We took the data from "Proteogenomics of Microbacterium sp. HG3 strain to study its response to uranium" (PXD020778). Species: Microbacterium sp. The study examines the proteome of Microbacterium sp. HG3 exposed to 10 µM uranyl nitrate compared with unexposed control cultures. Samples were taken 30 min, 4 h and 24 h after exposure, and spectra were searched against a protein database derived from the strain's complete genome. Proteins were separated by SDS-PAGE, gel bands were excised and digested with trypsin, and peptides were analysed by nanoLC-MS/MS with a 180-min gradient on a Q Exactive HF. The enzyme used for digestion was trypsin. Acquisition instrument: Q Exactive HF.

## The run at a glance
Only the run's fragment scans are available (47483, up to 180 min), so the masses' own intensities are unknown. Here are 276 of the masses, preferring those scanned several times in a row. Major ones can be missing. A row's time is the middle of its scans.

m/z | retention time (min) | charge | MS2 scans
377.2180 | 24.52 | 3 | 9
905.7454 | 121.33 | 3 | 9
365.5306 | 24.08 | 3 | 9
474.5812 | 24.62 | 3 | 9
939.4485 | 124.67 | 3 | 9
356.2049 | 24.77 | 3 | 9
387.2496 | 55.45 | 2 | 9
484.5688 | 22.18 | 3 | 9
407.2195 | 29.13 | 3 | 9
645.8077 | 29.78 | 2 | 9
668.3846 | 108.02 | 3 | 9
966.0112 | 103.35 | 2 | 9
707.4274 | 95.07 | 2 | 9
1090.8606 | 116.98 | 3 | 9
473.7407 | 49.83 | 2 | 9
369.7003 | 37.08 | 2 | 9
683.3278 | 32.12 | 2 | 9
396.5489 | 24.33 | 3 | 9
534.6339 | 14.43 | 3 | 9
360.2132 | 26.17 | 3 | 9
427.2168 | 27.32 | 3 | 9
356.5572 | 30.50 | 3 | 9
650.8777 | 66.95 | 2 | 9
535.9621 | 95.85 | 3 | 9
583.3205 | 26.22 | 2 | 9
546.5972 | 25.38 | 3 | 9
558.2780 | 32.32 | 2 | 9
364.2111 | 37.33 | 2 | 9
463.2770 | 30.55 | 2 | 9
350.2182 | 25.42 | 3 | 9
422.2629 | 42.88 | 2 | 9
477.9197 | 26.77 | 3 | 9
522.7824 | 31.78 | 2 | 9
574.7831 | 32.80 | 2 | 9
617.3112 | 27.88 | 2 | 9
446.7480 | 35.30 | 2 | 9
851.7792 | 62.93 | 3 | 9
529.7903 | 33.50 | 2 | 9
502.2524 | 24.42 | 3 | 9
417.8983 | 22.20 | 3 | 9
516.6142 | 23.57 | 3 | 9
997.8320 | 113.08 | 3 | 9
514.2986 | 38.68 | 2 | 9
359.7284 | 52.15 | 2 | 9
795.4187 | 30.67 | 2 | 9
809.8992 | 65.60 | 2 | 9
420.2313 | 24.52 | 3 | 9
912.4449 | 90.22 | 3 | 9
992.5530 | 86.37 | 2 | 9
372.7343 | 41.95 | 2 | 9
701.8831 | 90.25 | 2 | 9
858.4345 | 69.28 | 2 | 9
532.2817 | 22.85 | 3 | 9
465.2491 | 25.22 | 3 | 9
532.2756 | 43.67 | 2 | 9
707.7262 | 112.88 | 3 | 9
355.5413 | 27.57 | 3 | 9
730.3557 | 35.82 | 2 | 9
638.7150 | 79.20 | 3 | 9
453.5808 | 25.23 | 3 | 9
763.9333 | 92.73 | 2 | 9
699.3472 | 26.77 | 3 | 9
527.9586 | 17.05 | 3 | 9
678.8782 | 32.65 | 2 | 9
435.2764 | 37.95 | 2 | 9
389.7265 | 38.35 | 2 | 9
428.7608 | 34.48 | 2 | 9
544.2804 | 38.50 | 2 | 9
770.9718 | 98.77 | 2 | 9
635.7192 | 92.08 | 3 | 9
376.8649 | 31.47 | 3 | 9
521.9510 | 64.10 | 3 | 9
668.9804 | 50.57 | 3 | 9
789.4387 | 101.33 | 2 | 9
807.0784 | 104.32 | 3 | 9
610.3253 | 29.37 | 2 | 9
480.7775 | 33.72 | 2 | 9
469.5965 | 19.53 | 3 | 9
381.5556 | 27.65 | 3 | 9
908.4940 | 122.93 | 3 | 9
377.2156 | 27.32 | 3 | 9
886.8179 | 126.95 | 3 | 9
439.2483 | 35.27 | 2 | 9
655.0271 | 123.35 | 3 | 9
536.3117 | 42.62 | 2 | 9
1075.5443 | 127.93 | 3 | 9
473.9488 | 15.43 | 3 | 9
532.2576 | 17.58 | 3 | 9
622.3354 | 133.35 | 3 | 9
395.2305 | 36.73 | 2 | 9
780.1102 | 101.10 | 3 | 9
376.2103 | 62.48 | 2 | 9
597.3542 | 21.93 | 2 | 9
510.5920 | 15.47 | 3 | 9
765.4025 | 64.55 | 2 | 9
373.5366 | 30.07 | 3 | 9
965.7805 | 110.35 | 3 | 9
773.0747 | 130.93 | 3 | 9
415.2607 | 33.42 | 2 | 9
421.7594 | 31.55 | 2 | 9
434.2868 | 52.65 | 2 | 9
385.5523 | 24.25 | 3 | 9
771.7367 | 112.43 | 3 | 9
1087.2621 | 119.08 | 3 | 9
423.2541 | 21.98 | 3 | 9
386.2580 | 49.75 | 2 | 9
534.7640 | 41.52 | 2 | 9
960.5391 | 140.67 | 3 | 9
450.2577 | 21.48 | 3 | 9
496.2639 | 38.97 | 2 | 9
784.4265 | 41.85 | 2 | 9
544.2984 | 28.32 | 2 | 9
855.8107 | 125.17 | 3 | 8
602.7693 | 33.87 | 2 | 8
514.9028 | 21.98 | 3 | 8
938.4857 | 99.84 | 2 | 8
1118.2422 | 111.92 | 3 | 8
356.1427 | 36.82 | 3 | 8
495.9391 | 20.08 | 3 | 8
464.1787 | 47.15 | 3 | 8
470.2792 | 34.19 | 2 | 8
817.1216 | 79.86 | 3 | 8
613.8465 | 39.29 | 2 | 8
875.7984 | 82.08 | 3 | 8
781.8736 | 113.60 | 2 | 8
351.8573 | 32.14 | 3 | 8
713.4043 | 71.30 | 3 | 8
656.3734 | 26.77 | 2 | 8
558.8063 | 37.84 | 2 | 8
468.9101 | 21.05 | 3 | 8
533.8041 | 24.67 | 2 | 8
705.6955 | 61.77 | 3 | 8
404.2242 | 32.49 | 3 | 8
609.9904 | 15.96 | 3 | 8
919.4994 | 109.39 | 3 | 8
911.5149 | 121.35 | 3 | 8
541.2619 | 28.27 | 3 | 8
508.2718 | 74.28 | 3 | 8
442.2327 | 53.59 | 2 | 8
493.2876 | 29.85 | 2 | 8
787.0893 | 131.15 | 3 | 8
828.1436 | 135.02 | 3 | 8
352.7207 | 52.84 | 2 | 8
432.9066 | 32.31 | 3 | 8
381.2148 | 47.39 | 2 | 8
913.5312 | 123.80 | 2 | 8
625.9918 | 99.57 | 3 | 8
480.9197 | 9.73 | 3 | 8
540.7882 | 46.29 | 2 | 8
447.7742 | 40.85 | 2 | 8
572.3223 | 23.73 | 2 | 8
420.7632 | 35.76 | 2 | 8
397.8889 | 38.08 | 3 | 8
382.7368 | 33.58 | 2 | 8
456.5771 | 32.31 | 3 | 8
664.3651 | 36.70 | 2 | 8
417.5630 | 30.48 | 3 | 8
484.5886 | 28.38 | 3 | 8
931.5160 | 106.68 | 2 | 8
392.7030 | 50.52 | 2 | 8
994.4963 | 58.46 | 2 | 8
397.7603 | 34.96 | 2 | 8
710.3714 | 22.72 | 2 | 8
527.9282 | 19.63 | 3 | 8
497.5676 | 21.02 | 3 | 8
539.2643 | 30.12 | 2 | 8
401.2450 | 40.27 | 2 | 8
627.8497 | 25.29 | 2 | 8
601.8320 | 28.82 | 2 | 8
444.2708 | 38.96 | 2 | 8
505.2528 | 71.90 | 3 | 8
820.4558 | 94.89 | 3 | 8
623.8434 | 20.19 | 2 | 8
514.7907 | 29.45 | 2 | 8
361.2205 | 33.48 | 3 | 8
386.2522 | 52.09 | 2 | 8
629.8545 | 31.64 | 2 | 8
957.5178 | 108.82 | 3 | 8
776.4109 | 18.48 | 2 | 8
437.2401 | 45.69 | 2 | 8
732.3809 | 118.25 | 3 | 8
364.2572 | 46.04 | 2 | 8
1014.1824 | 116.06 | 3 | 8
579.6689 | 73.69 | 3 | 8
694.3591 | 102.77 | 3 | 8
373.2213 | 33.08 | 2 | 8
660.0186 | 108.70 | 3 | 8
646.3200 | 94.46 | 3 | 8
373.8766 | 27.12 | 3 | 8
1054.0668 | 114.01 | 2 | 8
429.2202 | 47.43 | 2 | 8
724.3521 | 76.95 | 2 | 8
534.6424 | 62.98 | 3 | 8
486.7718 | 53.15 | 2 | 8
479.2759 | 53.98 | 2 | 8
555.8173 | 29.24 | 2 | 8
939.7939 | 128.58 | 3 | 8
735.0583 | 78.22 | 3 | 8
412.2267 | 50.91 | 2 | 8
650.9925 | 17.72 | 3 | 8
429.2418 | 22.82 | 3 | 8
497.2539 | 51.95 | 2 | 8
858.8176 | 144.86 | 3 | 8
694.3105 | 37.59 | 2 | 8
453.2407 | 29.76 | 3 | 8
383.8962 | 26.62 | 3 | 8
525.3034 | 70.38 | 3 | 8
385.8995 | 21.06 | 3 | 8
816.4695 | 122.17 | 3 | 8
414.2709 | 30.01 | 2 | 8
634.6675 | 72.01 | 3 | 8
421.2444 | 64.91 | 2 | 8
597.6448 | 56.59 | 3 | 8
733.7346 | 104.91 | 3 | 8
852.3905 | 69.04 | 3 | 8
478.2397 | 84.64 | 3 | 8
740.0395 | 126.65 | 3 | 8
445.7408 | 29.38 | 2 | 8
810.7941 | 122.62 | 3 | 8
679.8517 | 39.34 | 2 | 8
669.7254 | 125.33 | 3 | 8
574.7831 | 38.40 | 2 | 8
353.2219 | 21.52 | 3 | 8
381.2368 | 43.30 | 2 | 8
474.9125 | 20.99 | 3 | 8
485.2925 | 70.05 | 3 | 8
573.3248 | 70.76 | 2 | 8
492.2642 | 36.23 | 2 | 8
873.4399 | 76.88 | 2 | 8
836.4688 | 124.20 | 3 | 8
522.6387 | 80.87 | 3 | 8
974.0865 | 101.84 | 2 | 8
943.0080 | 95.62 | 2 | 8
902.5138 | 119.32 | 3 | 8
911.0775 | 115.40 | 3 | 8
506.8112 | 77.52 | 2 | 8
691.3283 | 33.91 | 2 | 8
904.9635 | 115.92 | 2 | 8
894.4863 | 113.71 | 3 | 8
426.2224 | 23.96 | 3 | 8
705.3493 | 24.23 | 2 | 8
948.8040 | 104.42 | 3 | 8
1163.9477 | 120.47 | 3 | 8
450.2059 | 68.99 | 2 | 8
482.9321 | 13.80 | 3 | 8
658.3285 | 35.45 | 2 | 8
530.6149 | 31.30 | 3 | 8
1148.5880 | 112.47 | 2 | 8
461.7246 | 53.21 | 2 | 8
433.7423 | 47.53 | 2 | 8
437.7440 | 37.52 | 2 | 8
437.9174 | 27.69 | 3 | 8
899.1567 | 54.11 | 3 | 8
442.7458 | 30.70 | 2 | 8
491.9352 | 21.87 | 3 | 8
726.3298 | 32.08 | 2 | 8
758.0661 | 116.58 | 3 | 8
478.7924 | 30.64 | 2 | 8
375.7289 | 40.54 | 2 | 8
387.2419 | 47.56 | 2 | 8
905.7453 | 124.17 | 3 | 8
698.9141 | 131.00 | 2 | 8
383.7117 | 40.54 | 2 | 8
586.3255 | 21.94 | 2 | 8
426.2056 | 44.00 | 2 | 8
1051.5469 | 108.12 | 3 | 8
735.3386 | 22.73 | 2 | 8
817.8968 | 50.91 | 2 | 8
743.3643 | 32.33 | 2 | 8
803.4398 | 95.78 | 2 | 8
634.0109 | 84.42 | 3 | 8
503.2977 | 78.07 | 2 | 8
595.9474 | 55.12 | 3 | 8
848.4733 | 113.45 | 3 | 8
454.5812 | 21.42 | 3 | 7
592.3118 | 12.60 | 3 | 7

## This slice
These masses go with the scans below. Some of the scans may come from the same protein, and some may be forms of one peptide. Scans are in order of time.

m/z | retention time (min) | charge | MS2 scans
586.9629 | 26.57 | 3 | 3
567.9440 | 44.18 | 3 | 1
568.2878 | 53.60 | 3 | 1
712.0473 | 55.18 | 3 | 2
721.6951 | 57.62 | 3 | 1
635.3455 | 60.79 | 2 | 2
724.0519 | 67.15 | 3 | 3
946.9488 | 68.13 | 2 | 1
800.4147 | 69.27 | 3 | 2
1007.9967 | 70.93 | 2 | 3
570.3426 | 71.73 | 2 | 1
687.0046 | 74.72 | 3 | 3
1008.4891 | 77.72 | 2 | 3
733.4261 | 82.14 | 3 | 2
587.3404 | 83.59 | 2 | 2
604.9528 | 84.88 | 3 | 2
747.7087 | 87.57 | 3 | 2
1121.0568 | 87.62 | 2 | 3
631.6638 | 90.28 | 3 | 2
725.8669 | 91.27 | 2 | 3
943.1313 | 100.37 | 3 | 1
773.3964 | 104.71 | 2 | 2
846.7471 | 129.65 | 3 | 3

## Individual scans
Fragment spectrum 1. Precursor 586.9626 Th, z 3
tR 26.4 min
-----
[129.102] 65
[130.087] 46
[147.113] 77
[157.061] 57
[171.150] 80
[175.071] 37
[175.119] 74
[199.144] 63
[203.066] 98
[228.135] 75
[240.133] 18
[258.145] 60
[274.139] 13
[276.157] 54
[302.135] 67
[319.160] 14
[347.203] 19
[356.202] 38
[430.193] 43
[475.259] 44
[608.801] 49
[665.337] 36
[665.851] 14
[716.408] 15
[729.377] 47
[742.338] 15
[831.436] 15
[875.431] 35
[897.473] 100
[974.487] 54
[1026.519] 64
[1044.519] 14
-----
Match: SDVQIGGRDDLQQATR
Confidence: almost certain
Protein: Kojibiose phosphorylase (MLI01_04840, A0A4Y4B456, Microbacterium maritypicum)
Assigned peaks: y1 at 175.12; y3 at 347.20; y4 at 475.26; y6 at 716.41; y7 at 831.44; y11(2+) at 608.80; y12(2+) at 665.34; y13(2+) at 729.38; b2 at 203.07; b3 at 302.14; b4 at 430.19; a2 at 175.07; a3 at 274.14; internal IGG at 228.14

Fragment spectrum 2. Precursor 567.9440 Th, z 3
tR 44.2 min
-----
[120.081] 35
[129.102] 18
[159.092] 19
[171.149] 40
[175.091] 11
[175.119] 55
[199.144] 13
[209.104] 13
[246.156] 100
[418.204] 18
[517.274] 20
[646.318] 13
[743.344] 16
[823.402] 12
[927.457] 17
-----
Match: VWRDGELAEEVGDAR
Confidence: almost certain
Assigned peaks: y1 at 175.12; y2 at 246.16; y4 at 418.20; y5 at 517.27; y6 at 646.32; b6 at 743.34; b8 at 927.46; immonium W at 159.09

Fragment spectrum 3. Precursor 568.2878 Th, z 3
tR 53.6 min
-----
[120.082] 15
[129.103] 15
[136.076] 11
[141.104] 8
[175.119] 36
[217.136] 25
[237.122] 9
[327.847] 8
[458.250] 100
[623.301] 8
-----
Match: MIDRDRFPVDPWR
Confidence: about even
Protein: Kojibiose phosphorylase (MLI01_04840, A0A4Y4B456, Microbacterium maritypicum), if the peptide is right
Assigned peaks: y1 at 175.12; y3 at 458.25; b10(2+) at 623.30; a2 at 217.14; immonium F at 120.08

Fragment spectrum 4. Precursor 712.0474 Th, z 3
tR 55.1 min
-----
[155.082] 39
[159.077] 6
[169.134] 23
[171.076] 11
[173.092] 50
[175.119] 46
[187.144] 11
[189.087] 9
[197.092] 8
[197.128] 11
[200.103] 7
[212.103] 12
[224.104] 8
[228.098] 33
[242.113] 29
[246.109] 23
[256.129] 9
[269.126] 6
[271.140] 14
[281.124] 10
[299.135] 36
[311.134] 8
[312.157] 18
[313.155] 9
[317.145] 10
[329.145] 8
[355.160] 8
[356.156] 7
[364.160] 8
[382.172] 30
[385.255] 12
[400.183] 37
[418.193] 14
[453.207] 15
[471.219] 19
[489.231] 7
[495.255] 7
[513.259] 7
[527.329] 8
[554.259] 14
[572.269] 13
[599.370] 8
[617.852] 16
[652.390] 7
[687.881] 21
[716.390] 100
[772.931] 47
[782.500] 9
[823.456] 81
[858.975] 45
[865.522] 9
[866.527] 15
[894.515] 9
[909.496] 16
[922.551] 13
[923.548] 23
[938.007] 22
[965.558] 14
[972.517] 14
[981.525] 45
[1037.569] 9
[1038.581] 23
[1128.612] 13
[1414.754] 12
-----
Match: ATSGTATIGGTAYAELRQPLR
Confidence: about even
Close rivals: ATSGTATIGGATYAELRQPLR (about even)
The fragments do not clearly separate these candidates.
Assigned peaks for the first candidate: y1 at 175.12; y3 at 385.26; y6 at 782.50; y12(2+) at 687.88; y13(2+) at 716.39; y14(2+) at 772.93; y15(2+) at 823.46; y16(2+) at 858.98; y17(2+) at 909.50; y18(2+) at 938.01; y19(2+) at 981.53; b2 at 173.09; b4 at 317.15; b5 at 418.19; b6 at 489.23; y5-NH3 at 652.39; y7-NH3 at 894.52; y8-NH3 at 965.56; y9-NH3 at 1128.61; y13-NH3 at 1414.75; y19-H2O(2+) at 972.52; b2-H2O at 155.08; b3-H2O at 242.11; b4-H2O at 299.14; b5-H2O at 400.18; b6-H2O at 471.22; b7-H2O at 572.27; internal GT at 159.08; internal TS-H2O at 171.08; internal TS at 189.09; internal TSG-H2O at 228.10; internal TSG at 246.11

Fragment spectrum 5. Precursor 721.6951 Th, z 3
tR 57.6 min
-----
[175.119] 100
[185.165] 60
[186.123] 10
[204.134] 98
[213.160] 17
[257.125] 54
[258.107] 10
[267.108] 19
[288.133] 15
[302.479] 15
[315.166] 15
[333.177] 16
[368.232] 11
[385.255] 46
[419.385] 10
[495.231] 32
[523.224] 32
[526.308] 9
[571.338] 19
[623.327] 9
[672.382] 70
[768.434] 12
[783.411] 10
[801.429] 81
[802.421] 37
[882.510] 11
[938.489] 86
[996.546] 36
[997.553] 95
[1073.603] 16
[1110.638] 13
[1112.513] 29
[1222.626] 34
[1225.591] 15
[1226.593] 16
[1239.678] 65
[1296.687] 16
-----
Match: GAQEHGTFINGLHETWPIR
Confidence: almost certain
Protein: Kojibiose phosphorylase (MLI01_04840, A0A4Y4B456, Microbacterium maritypicum)
Assigned peaks: y1 at 175.12; y3 at 385.26; y4 at 571.34; y5 at 672.38; y6 at 801.43; y7 at 938.49; y10 at 1222.63; b3 at 257.13; b5 at 523.22; b11 at 1112.51; b12 at 1225.59; y3-NH3 at 368.23; y6-H2O at 783.41; a5 at 495.23; internal QE at 258.11; internal EH at 267.11; internal TW at 288.13; b12 13C at 1226.59
Probable second peptide in the scan: RANALLELDIEGK, charge 2, m/z 721.40; its peaks: y2 at 204.13; y3 at 333.18; b5 at 526.31; b7 at 768.43; b9 at 996.55

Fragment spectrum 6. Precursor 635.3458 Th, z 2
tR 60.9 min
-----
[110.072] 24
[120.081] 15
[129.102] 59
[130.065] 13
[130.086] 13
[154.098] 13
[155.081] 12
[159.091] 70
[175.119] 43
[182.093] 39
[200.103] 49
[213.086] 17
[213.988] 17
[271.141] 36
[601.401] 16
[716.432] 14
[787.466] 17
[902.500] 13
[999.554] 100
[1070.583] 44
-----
Match: QAAPDADILSIR
Confidence: almost certain
Assigned peaks: y1 at 175.12; y5 at 601.40; y6 at 716.43; y7 at 787.47; y8 at 902.50; y9 at 999.55; y10 at 1070.58; b2 at 200.10; b3 at 271.14; b2-H2O at 182.09; internal PD at 213.09

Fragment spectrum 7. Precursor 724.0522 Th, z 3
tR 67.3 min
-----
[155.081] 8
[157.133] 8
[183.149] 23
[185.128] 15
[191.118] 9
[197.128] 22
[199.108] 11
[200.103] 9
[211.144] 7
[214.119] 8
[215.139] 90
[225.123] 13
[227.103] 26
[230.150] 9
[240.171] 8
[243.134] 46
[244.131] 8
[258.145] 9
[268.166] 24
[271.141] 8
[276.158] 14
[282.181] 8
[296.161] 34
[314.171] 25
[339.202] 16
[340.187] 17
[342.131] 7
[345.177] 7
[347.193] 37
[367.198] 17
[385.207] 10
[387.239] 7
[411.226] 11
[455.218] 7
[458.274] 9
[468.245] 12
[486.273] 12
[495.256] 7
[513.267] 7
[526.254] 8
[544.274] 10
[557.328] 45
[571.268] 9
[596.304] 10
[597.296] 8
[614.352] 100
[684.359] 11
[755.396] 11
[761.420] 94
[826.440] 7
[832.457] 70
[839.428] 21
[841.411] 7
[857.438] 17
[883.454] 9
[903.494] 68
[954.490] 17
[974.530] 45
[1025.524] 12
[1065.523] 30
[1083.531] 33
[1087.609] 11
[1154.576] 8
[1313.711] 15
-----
Match: ELAAQTKDPELAAAFGPIAEK
Confidence: almost certain
Assigned peaks: y2 at 276.16; y3 at 347.19; y5 at 557.33; y6 at 614.35; y7 at 761.42; y8 at 832.46; y9 at 903.49; y10 at 974.53; y11 at 1087.61; y13 at 1313.71; b2 at 243.13; b3 at 314.17; b4 at 385.21; b5 at 513.27; b8 at 857.44; b9 at 954.49; b10 at 1083.53; y2-H2O at 258.15; b2-H2O at 225.12; b3-H2O at 296.16; b4-H2O at 367.20; b5-H2O at 495.26; b6-H2O at 596.30; b8-H2O at 839.43; b10-H2O at 1065.52; a2 at 215.14; internal GP at 155.08; internal LA-CO at 157.13; internal PI-CO at 183.15; internal LA at 185.13; internal PE-CO at 199.11; internal AQ at 200.10; internal PI at 211.14; internal AAA at 214.12; internal PE at 227.10; internal TK at 230.15; internal KD at 244.13; internal GPI at 268.17; internal AAQ at 271.14; internal PIA at 282.18; internal GPIA at 339.20; internal PEL at 340.19; internal DPE at 342.13; internal TKD at 345.18; internal PELA at 411.23; internal DPEL at 455.22

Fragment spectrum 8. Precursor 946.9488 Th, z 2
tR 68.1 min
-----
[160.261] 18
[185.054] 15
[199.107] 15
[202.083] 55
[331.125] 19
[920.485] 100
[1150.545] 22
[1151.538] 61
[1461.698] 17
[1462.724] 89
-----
Match: SNETPTIDDPELGTFTR
Confidence: highly likely
Assigned peaks: y8 at 920.49; y10 at 1150.55; b2 at 202.08; b3 at 331.13; b2-NH3 at 185.05; internal TP at 199.11

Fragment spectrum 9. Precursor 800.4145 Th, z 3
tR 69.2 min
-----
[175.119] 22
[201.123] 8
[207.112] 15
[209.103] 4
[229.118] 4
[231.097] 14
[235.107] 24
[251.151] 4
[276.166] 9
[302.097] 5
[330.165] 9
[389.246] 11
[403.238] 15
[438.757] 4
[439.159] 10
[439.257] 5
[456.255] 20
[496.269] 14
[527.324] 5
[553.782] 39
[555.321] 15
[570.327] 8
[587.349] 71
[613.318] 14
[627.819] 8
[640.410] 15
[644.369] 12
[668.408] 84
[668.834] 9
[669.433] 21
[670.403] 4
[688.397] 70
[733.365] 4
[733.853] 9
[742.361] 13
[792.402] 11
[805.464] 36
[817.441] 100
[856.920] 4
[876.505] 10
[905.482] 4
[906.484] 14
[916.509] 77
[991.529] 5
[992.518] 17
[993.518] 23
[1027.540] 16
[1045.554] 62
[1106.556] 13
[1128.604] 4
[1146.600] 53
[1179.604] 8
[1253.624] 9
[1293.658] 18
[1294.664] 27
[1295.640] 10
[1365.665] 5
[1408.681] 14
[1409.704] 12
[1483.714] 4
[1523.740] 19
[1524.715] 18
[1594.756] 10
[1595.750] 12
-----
Match: AIRDVLHADDFTEVETPTLTR
Confidence: almost certain
Protein: Aspartate--tRNA ligase (aspS, A0ACD4B8C9, Microbacterium maritypicum)
Assigned peaks: y1 at 175.12; y2 at 276.17; y3 at 389.25; y5 at 587.35; y6 at 688.40; y7 at 817.44; y8 at 916.51; y9 at 1045.55; y10 at 1146.60; y11 at 1293.66; y12 at 1408.68; y14 at 1594.76; b4 at 456.26; b5 at 555.32; b6 at 668.41; b7 at 805.46; b7(2+) at 403.24; b8 at 876.51; b8(2+) at 438.76; b9 at 991.53; b9(2+) at 496.27; b10 at 1106.56; b10(2+) at 553.78; b11 at 1253.62; b13 at 1483.71; b13(2+) at 742.36; y5-NH3 at 570.33; y9-H2O at 1027.54; b12-H2O(2+) at 668.83; b13-NH3(2+) at 733.85; a6 at 640.41; internal EV-CO at 201.12; internal HA at 209.10; internal EV at 229.12; internal TE at 231.10; internal LH at 251.15; internal ADD at 302.10; internal TEV at 330.17; internal HADD at 439.16; y11 13C at 1294.66; y14 13C at 1595.75

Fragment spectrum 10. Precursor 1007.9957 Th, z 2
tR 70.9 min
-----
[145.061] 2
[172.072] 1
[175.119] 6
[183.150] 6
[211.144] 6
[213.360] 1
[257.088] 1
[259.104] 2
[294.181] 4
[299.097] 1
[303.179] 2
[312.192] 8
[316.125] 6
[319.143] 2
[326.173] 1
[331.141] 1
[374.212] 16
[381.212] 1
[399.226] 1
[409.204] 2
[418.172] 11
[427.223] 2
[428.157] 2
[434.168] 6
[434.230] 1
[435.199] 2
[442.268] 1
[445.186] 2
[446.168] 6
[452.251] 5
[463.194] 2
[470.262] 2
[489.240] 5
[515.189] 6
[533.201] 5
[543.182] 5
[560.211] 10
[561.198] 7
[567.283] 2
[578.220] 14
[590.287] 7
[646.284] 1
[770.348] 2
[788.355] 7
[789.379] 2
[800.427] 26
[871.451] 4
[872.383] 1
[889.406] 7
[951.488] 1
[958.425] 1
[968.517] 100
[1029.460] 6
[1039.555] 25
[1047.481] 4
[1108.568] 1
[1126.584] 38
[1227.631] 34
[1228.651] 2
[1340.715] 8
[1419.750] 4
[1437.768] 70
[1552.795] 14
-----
Match: SGNGFDPLTSAPAPITDAQR
Confidence: almost certain
Protein: Aspartate--tRNA ligase (aspS, A0ACD4B8C9, Microbacterium maritypicum)
Assigned peaks: y1 at 175.12; y2 at 303.18; y3 at 374.21; y4 at 489.24; y5 at 590.29; y7 at 800.43; y8 at 871.45; y9 at 968.52; y10 at 1039.56; y11 at 1126.58; y12 at 1227.63; y13 at 1340.72; y14 at 1437.77; y15 at 1552.80; b2 at 145.06; b3 at 259.10; b4 at 316.13; b5 at 463.19; b6 at 578.22; b8 at 788.36; b9 at 889.41; b11 at 1047.48; y9-NH3 at 951.49; y11-H2O at 1108.57; y14-H2O at 1419.75; b4-NH3 at 299.10; b5-H2O at 445.19; b5-NH3 at 446.17; b6-H2O at 560.21; b6-NH3 at 561.20; b8-H2O at 770.35; b9-NH3 at 872.38; b10-H2O at 958.43; b11-H2O at 1029.46; a5 at 435.20; internal GN at 172.07; internal PL-CO at 183.15; internal PL at 211.14; internal PLT-H2O at 294.18; internal PLT at 312.19; internal DPL at 326.17; internal PLTS at 399.23; internal NGFD at 434.17; internal PLTSA at 470.26

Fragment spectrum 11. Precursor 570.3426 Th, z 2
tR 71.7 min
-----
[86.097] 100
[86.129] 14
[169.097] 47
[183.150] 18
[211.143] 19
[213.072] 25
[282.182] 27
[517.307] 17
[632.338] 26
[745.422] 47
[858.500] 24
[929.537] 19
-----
Match: LPALIDAGLTR
Confidence: almost certain
Assigned peaks: y5 at 517.31; y6 at 632.34; y7 at 745.42; y8 at 858.50; y9 at 929.54; b2 at 211.14; b3 at 282.18; a2 at 183.15; internal PA at 169.10; immonium L/I at 86.10

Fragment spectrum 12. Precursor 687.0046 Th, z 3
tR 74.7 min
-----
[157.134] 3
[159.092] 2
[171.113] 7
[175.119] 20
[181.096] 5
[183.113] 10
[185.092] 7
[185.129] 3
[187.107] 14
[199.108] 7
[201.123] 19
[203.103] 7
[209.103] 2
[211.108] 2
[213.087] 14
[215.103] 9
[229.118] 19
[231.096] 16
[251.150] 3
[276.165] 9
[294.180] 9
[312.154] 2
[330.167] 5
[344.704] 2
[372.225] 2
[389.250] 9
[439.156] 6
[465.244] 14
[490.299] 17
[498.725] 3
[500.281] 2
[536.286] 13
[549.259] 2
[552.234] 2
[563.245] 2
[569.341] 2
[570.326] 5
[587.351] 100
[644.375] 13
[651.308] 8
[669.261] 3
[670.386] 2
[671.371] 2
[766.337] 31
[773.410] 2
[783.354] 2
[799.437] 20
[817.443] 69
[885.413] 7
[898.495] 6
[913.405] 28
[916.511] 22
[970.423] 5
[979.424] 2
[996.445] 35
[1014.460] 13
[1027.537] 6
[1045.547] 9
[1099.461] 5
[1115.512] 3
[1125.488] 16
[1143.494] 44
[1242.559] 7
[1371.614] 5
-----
Relative to scan 9, this peptide measures about 340.23 Da lighter. Recurring here: that scan's y1, y2, y3, y5, y7, y8 and y9. Moved by the same mass: scan 9's b7 to 465.24 (b4 here), b8 to 536.29 (b5 here), b9 to 651.31 (b6 here), b10 to 766.34 (b7 here), b11 to 913.41 (b8 here).
Match: DVLHADDFTEVETPTLTR
Confidence: almost certain
Protein: Aspartate--tRNA ligase (aspS, A0ACD4B8C9, Microbacterium maritypicum)
Assigned peaks: y1 at 175.12; y2 at 276.17; y3 at 389.25; y4 at 490.30; y5 at 587.35; y5(2+) at 294.18; y6(2+) at 344.70; y7 at 817.44; y8 at 916.51; y9 at 1045.55; b2 at 215.10; b4 at 465.24; b5 at 536.29; b6 at 651.31; b7 at 766.34; b8 at 913.41; b9 at 1014.46; b10 at 1143.49; b11 at 1242.56; b12 at 1371.61; y3-NH3 at 372.23; y5-H2O at 569.34; y5-NH3 at 570.33; y6-H2O at 670.39; y6-NH3 at 671.37; y7-H2O at 799.44; y8-H2O at 898.50; y9-H2O at 1027.54; b9-H2O at 996.45; b9-H2O(2+) at 498.73; b10-H2O at 1125.49; b10-H2O(2+) at 563.25; a2 at 187.11; a8 at 885.41; internal TP-CO at 171.11; internal TP-H2O at 181.10; internal TP at 199.11; internal EV-CO at 201.12; internal TE-CO at 203.10; internal HA at 209.10; internal EV-H2O at 211.11; internal TE-H2O at 213.09; internal EV at 229.12; internal TE at 231.10; internal LH at 251.15; internal TEV-H2O at 312.15; internal TEV at 330.17; internal HADD at 439.16

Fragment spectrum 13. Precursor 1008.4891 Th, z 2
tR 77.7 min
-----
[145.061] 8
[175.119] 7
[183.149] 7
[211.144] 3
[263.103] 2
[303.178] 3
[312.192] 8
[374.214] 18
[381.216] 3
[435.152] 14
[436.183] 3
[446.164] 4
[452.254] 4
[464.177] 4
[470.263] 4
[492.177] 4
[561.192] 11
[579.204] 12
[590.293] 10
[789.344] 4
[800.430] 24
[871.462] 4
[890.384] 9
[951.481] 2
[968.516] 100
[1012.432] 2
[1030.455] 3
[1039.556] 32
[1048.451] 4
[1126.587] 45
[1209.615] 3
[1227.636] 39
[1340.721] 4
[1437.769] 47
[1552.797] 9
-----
Compared with scan 10, the neutral mass is about 0.99 Da heavier. The peaks in common include scan 10's y8, y9, y10, y11, y12, y13, y14 and y15. Shifted by that mass: scan 10's b5 to 464.18, b6 to 579.20, b8 to 789.34, b9 to 890.38, b11 to 1048.45.
Match: SGN[+0.9840]GFDPLTSAPAPITDAQR
Confidence: highly likely
Protein: Aspartate--tRNA ligase (aspS, A0ACD4B8C9, Microbacterium maritypicum)
Assigned peaks: y1 at 175.12; y2 at 303.18; y3 at 374.21; y5 at 590.29; y7 at 800.43; y8 at 871.46; y9 at 968.52; y10 at 1039.56; y11 at 1126.59; y12 at 1227.64; y13 at 1340.72; y14 at 1437.77; y15 at 1552.80; b2 at 145.06; b5 at 464.18; b6 at 579.20; b8 at 789.34; b9 at 890.38; b11 at 1048.45; y9-NH3 at 951.48; y12-H2O at 1209.62; b5-H2O at 446.16; b6-H2O at 561.19; b11-H2O at 1030.46; a5 at 436.18; internal PL-CO at 183.15; internal PL at 211.14; internal FD at 263.10; internal PLT at 312.19; internal N[+0.9840]GFD at 435.15; internal PLTSA at 470.26

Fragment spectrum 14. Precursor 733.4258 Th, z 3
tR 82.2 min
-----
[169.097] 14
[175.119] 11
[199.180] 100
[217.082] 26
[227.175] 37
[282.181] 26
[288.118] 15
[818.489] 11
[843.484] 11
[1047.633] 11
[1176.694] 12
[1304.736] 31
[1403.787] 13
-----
Match: LLSEAPALVEQTKFNVLVAR
Confidence: highly likely
Assigned peaks: y1 at 175.12; y7 at 818.49; y9 at 1047.63; y11 at 1304.74; y12 at 1403.79; b2 at 227.18; a2 at 199.18; internal AP at 169.10; internal SE at 217.08; internal PAL at 282.18; internal SEA at 288.12

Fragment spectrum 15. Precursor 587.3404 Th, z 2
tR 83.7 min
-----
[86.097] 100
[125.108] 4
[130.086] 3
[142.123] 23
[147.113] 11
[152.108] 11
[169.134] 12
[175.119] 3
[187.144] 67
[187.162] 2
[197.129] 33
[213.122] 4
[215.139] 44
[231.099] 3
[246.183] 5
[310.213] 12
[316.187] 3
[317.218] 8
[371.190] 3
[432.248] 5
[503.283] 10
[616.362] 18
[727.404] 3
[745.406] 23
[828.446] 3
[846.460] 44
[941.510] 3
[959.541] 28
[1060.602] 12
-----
Match: LTLTELADAVK
Confidence: almost certain
Assigned peaks: y1 at 147.11; y2 at 246.18; y3 at 317.22; y4 at 432.25; y5 at 503.28; y6 at 616.36; y7 at 745.41; y8 at 846.46; y9 at 959.54; y10 at 1060.60; b2 at 215.14; y1-NH3 at 130.09; y7-H2O at 727.40; y8-H2O at 828.45; b2-H2O at 197.13; b3-H2O at 310.21; a2 at 187.14; internal TE at 231.10; internal TLT at 316.19; immonium L/I at 86.10

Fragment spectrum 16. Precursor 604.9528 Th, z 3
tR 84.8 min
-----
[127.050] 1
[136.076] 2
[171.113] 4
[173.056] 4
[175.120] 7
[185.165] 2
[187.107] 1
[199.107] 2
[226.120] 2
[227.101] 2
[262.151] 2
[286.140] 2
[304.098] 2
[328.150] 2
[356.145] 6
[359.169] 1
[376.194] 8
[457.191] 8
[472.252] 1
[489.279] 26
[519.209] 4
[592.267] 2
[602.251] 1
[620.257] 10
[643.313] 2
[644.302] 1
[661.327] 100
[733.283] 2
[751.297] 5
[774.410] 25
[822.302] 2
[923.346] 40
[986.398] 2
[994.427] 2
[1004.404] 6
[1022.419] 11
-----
Match: no reliable match

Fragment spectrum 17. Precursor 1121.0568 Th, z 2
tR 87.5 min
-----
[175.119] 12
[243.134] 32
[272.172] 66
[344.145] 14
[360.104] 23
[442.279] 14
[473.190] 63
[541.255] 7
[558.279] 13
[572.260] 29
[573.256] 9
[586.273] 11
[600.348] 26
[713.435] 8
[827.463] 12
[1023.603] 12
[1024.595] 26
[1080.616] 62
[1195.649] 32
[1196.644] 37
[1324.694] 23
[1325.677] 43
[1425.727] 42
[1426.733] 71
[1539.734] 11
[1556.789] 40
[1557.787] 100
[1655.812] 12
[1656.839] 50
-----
Match: IEDDIVMTEDGPVNLSAGIPR
Confidence: almost certain
Protein: Xaa-Pro aminopeptidase (F6W70_05575, A0AAD3ZZT5, Microbacterium maritypicum)
Assigned peaks: y1 at 175.12; y2 at 272.17; y4 at 442.28; y6 at 600.35; y7 at 713.44; y8 at 827.46; y10 at 1023.60; y11 at 1080.62; y12 at 1195.65; y13 at 1324.69; y14 at 1425.73; y15 at 1556.79; b2 at 243.13; b4 at 473.19; b5 at 586.27; y15-NH3 at 1539.73; a5 at 558.28; internal DDI at 344.15; internal EDD at 360.10; y12 13C at 1196.64; y14 13C at 1426.73

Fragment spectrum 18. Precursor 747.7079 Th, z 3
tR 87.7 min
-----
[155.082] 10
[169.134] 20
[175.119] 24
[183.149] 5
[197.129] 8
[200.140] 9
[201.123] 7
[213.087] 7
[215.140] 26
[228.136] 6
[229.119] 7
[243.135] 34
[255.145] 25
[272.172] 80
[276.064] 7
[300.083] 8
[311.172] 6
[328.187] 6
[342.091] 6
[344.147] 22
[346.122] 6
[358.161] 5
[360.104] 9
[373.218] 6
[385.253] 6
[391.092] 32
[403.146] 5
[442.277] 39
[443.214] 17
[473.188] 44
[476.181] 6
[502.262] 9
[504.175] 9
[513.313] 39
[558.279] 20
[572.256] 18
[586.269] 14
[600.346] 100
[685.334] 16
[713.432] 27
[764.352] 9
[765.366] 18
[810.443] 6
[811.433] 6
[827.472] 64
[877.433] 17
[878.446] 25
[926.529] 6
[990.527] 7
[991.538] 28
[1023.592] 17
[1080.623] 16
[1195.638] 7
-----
Same neutral mass as scan 17, in a different charge state and at about the same time. Recurring here: scan 17's y2, y4, y6, y7, y8, y10, y11 and y12.
Match: IEDDIVMTEDGPVNLSAGIPR
Confidence: almost certain
Protein: Xaa-Pro aminopeptidase (F6W70_05575, A0AAD3ZZT5, Microbacterium maritypicum)
Assigned peaks: y1 at 175.12; y2 at 272.17; y3 at 385.25; y4 at 442.28; y5 at 513.31; y6 at 600.35; y7 at 713.43; y8 at 827.47; y9 at 926.53; y10 at 1023.59; y11 at 1080.62; y12 at 1195.64; b2 at 243.14; b3 at 358.16; b4 at 473.19; b5 at 586.27; b6 at 685.33; y2-NH3 at 255.15; y8-NH3 at 810.44; a2 at 215.14; a5 at 558.28; internal GP at 155.08; internal PV-CO at 169.13; internal PV at 197.13; internal NL-CO at 200.14; internal LS at 201.12; internal NL at 228.14; internal DI at 229.12; internal PVN at 311.17; internal DIV at 328.19; internal EDD-H2O at 342.09; internal DDI at 344.15; internal TED at 346.12; internal EDD at 360.10; internal TEDG at 403.15; internal DDIV at 443.21

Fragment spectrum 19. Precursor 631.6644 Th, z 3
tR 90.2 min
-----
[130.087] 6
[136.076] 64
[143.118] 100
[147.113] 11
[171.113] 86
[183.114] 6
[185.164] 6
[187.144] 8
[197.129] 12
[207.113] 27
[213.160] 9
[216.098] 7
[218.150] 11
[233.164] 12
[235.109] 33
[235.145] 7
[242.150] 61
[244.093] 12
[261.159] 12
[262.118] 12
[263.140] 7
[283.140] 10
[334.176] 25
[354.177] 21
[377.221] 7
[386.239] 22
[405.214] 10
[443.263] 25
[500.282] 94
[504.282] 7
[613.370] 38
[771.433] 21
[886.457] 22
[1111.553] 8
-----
Match: GLAYVLFNEDGTLGGPAAK
Confidence: almost certain
Protein: Aspartate--tRNA ligase (aspS, A0ACD4B8C9, Microbacterium maritypicum)
Assigned peaks: y1 at 147.11; y2 at 218.15; y4 at 386.24; y5 at 443.26; y6 at 500.28; y7 at 613.37; y9 at 771.43; y10 at 886.46; b2 at 171.11; b3 at 242.15; b4 at 405.21; b5 at 504.28; y1-NH3 at 130.09; y9-H2O(2+) at 377.22; a2 at 143.12; internal VL-CO at 185.16; internal AY-CO at 207.11; internal VL at 213.16; internal NE-CO at 216.10; internal LF-CO at 233.16; internal AY at 235.11; internal YV-CO at 235.15; internal NE at 244.09; internal LF at 261.16; internal FN at 262.12; internal YV at 263.14; internal GGPA at 283.14; internal AYV at 334.18; immonium Y at 136.08

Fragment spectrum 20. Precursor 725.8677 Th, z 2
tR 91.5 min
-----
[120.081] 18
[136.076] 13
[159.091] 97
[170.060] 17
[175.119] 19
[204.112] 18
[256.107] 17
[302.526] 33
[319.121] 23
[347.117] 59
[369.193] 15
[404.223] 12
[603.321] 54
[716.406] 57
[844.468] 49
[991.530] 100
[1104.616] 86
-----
Match: WC[+57.0215]LFQLAQASAR
Confidence: almost certain
Protein: Kojibiose phosphorylase (MLI01_04840, A0A4Y4B456, Microbacterium maritypicum)
Assigned peaks: y1 at 175.12; y4 at 404.22; y6 at 603.32; y7 at 716.41; y8 at 844.47; y9 at 991.53; y10 at 1104.62; b2 at 347.12; a2 at 319.12; immonium F at 120.08; immonium W at 159.09

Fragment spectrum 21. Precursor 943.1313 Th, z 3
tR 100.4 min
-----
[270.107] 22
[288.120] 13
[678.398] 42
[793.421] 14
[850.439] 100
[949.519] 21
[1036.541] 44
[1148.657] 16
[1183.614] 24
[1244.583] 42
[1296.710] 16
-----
Match: LIDTHYSEEGVGETLFSVGN[+0.9840]GYLGLR
Confidence: highly likely
Protein: Kojibiose phosphorylase (MLI01_04840, A0A4Y4B456, Microbacterium maritypicum)
Assigned peaks: y6 at 678.40; y7 at 793.42; y8 at 850.44; y9 at 949.52; y10 at 1036.54; y11 at 1183.61; y12 at 1296.71; b11 at 1244.58; internal GET-H2O at 270.11; internal GET at 288.12

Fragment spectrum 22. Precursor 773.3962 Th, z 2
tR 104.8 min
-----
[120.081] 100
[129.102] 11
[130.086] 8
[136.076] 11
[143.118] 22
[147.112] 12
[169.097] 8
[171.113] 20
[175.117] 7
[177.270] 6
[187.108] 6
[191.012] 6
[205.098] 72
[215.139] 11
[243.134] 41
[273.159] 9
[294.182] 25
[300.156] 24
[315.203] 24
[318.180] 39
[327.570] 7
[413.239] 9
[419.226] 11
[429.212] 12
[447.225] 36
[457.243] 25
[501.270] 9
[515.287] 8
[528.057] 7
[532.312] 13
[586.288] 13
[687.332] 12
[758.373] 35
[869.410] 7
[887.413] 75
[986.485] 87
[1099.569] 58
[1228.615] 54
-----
Match: FGLELVEATEYFK
Confidence: almost certain
Protein: Aspartate--tRNA ligase (aspS, A0ACD4B8C9, Microbacterium maritypicum)
Assigned peaks: y1 at 147.11; y2 at 294.18; y3 at 457.24; y4 at 586.29; y5 at 687.33; y6 at 758.37; y7 at 887.41; y8 at 986.49; y9 at 1099.57; y10 at 1228.62; b2 at 205.10; b3 at 318.18; b4 at 447.23; y1-H2O at 129.10; y1-NH3 at 130.09; y7-H2O at 869.41; b4-H2O at 429.21; a4 at 419.23; internal GL-CO at 143.12; internal GL at 171.11; internal LE-CO at 215.14; internal LE at 243.13; internal GLE at 300.16; internal GLEL at 413.24; immonium F at 120.08; immonium Y at 136.08

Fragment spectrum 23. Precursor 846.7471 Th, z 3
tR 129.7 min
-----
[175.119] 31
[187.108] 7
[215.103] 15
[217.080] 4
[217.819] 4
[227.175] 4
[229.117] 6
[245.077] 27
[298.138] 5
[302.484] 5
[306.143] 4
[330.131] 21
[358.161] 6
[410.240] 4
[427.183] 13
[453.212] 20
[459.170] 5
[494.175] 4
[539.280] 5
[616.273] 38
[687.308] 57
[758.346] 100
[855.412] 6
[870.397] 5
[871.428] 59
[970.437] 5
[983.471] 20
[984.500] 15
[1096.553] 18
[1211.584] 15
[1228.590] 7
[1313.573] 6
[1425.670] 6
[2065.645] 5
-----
Match: AGLPAEESDLIDVDELIAAYYDR
Confidence: about even
Close rivals: AGLPAEDTDLIDVDELIAAYYDR (less likely)
The fragments do not clearly separate these candidates.
Protein: Phosphoglucomutase, alpha-D-glucose phosphate-specific (pgm, A0A4Y4BDR8, Microbacterium maritypicum), if the peptide is right
Assigned peaks for the first candidate: y1 at 175.12; y3 at 453.21; y4 at 616.27; y5 at 687.31; y6 at 758.35; y7 at 871.43; y8 at 984.50; y10 at 1228.59; b5 at 410.24; b6 at 539.28; b9 at 870.40; b10 at 983.47; b11 at 1096.55; b12 at 1211.58; b14 at 1425.67; internal DV-CO at 187.11; internal DV at 215.10; internal ES at 217.08; internal LI at 227.18; internal DL at 229.12; internal DE at 245.08; internal PAE at 298.14; internal AAY at 306.14; internal AEE at 330.13; internal DEL at 358.16; internal PAEE at 427.18; internal DVDE at 459.17

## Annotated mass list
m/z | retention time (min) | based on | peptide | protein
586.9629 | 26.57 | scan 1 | SDVQIGGRDDLQQATR | Kojibiose phosphorylase (A0A4Y4B456)
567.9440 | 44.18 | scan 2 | VWRDGELAEEVGDAR | -
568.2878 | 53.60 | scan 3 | MIDRDRFPVDPWR (uncertain) | Kojibiose phosphorylase (A0A4Y4B456), if the peptide is right
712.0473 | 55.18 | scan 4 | ATSGTATIGGTAYAELRQPLR (uncertain) | -
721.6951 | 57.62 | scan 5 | GAQEHGTFINGLHETWPIR | Kojibiose phosphorylase (A0A4Y4B456)
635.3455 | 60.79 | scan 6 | QAAPDADILSIR | -
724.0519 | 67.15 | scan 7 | ELAAQTKDPELAAAFGPIAEK | -
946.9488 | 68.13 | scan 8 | SNETPTIDDPELGTFTR | -
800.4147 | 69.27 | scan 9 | AIRDVLHADDFTEVETPTLTR | aspS
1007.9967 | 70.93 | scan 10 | SGNGFDPLTSAPAPITDAQR | aspS
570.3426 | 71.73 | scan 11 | LPALIDAGLTR | -
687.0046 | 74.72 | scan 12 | DVLHADDFTEVETPTLTR | aspS
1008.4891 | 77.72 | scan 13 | SGN[+0.9840]GFDPLTSAPAPITDAQR | aspS
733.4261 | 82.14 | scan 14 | LLSEAPALVEQTKFNVLVAR | -
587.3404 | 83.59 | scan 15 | LTLTELADAVK | -
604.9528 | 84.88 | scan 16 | unlabelled | -
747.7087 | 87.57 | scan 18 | IEDDIVMTEDGPVNLSAGIPR | Xaa-Pro aminopeptidase (A0AAD3ZZT5)
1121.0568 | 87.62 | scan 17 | IEDDIVMTEDGPVNLSAGIPR | Xaa-Pro aminopeptidase (A0AAD3ZZT5)
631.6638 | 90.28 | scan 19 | GLAYVLFNEDGTLGGPAAK | aspS
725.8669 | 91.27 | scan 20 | WC[+57.0215]LFQLAQASAR | Kojibiose phosphorylase (A0A4Y4B456)
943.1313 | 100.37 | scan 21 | LIDTHYSEEGVGETLFSVGN[+0.9840]GYLGLR | Kojibiose phosphorylase (A0A4Y4B456)
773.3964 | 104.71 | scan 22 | FGLELVEATEYFK | aspS
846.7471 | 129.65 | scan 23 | AGLPAEESDLIDVDELIAAYYDR (uncertain) | pgm, if the peptide is right

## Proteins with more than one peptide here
- Scans 1, 5, 20 and 21: 4 peptides of Kojibiose phosphorylase (MLI01_04840, A0A4Y4B456, Microbacterium maritypicum). These scans cover residues 14-39, 47-65 and 322-349 of its 834 residues. Scan 3 may belong here too.
- Scans 9, 10, 12, 13, 19 and 22: 5 peptides of Aspartate--tRNA ligase (aspS, A0ACD4B8C9, Microbacterium maritypicum). These scans cover residues 149-169, 290-302, 344-362 and 560-579 of its 593 residues.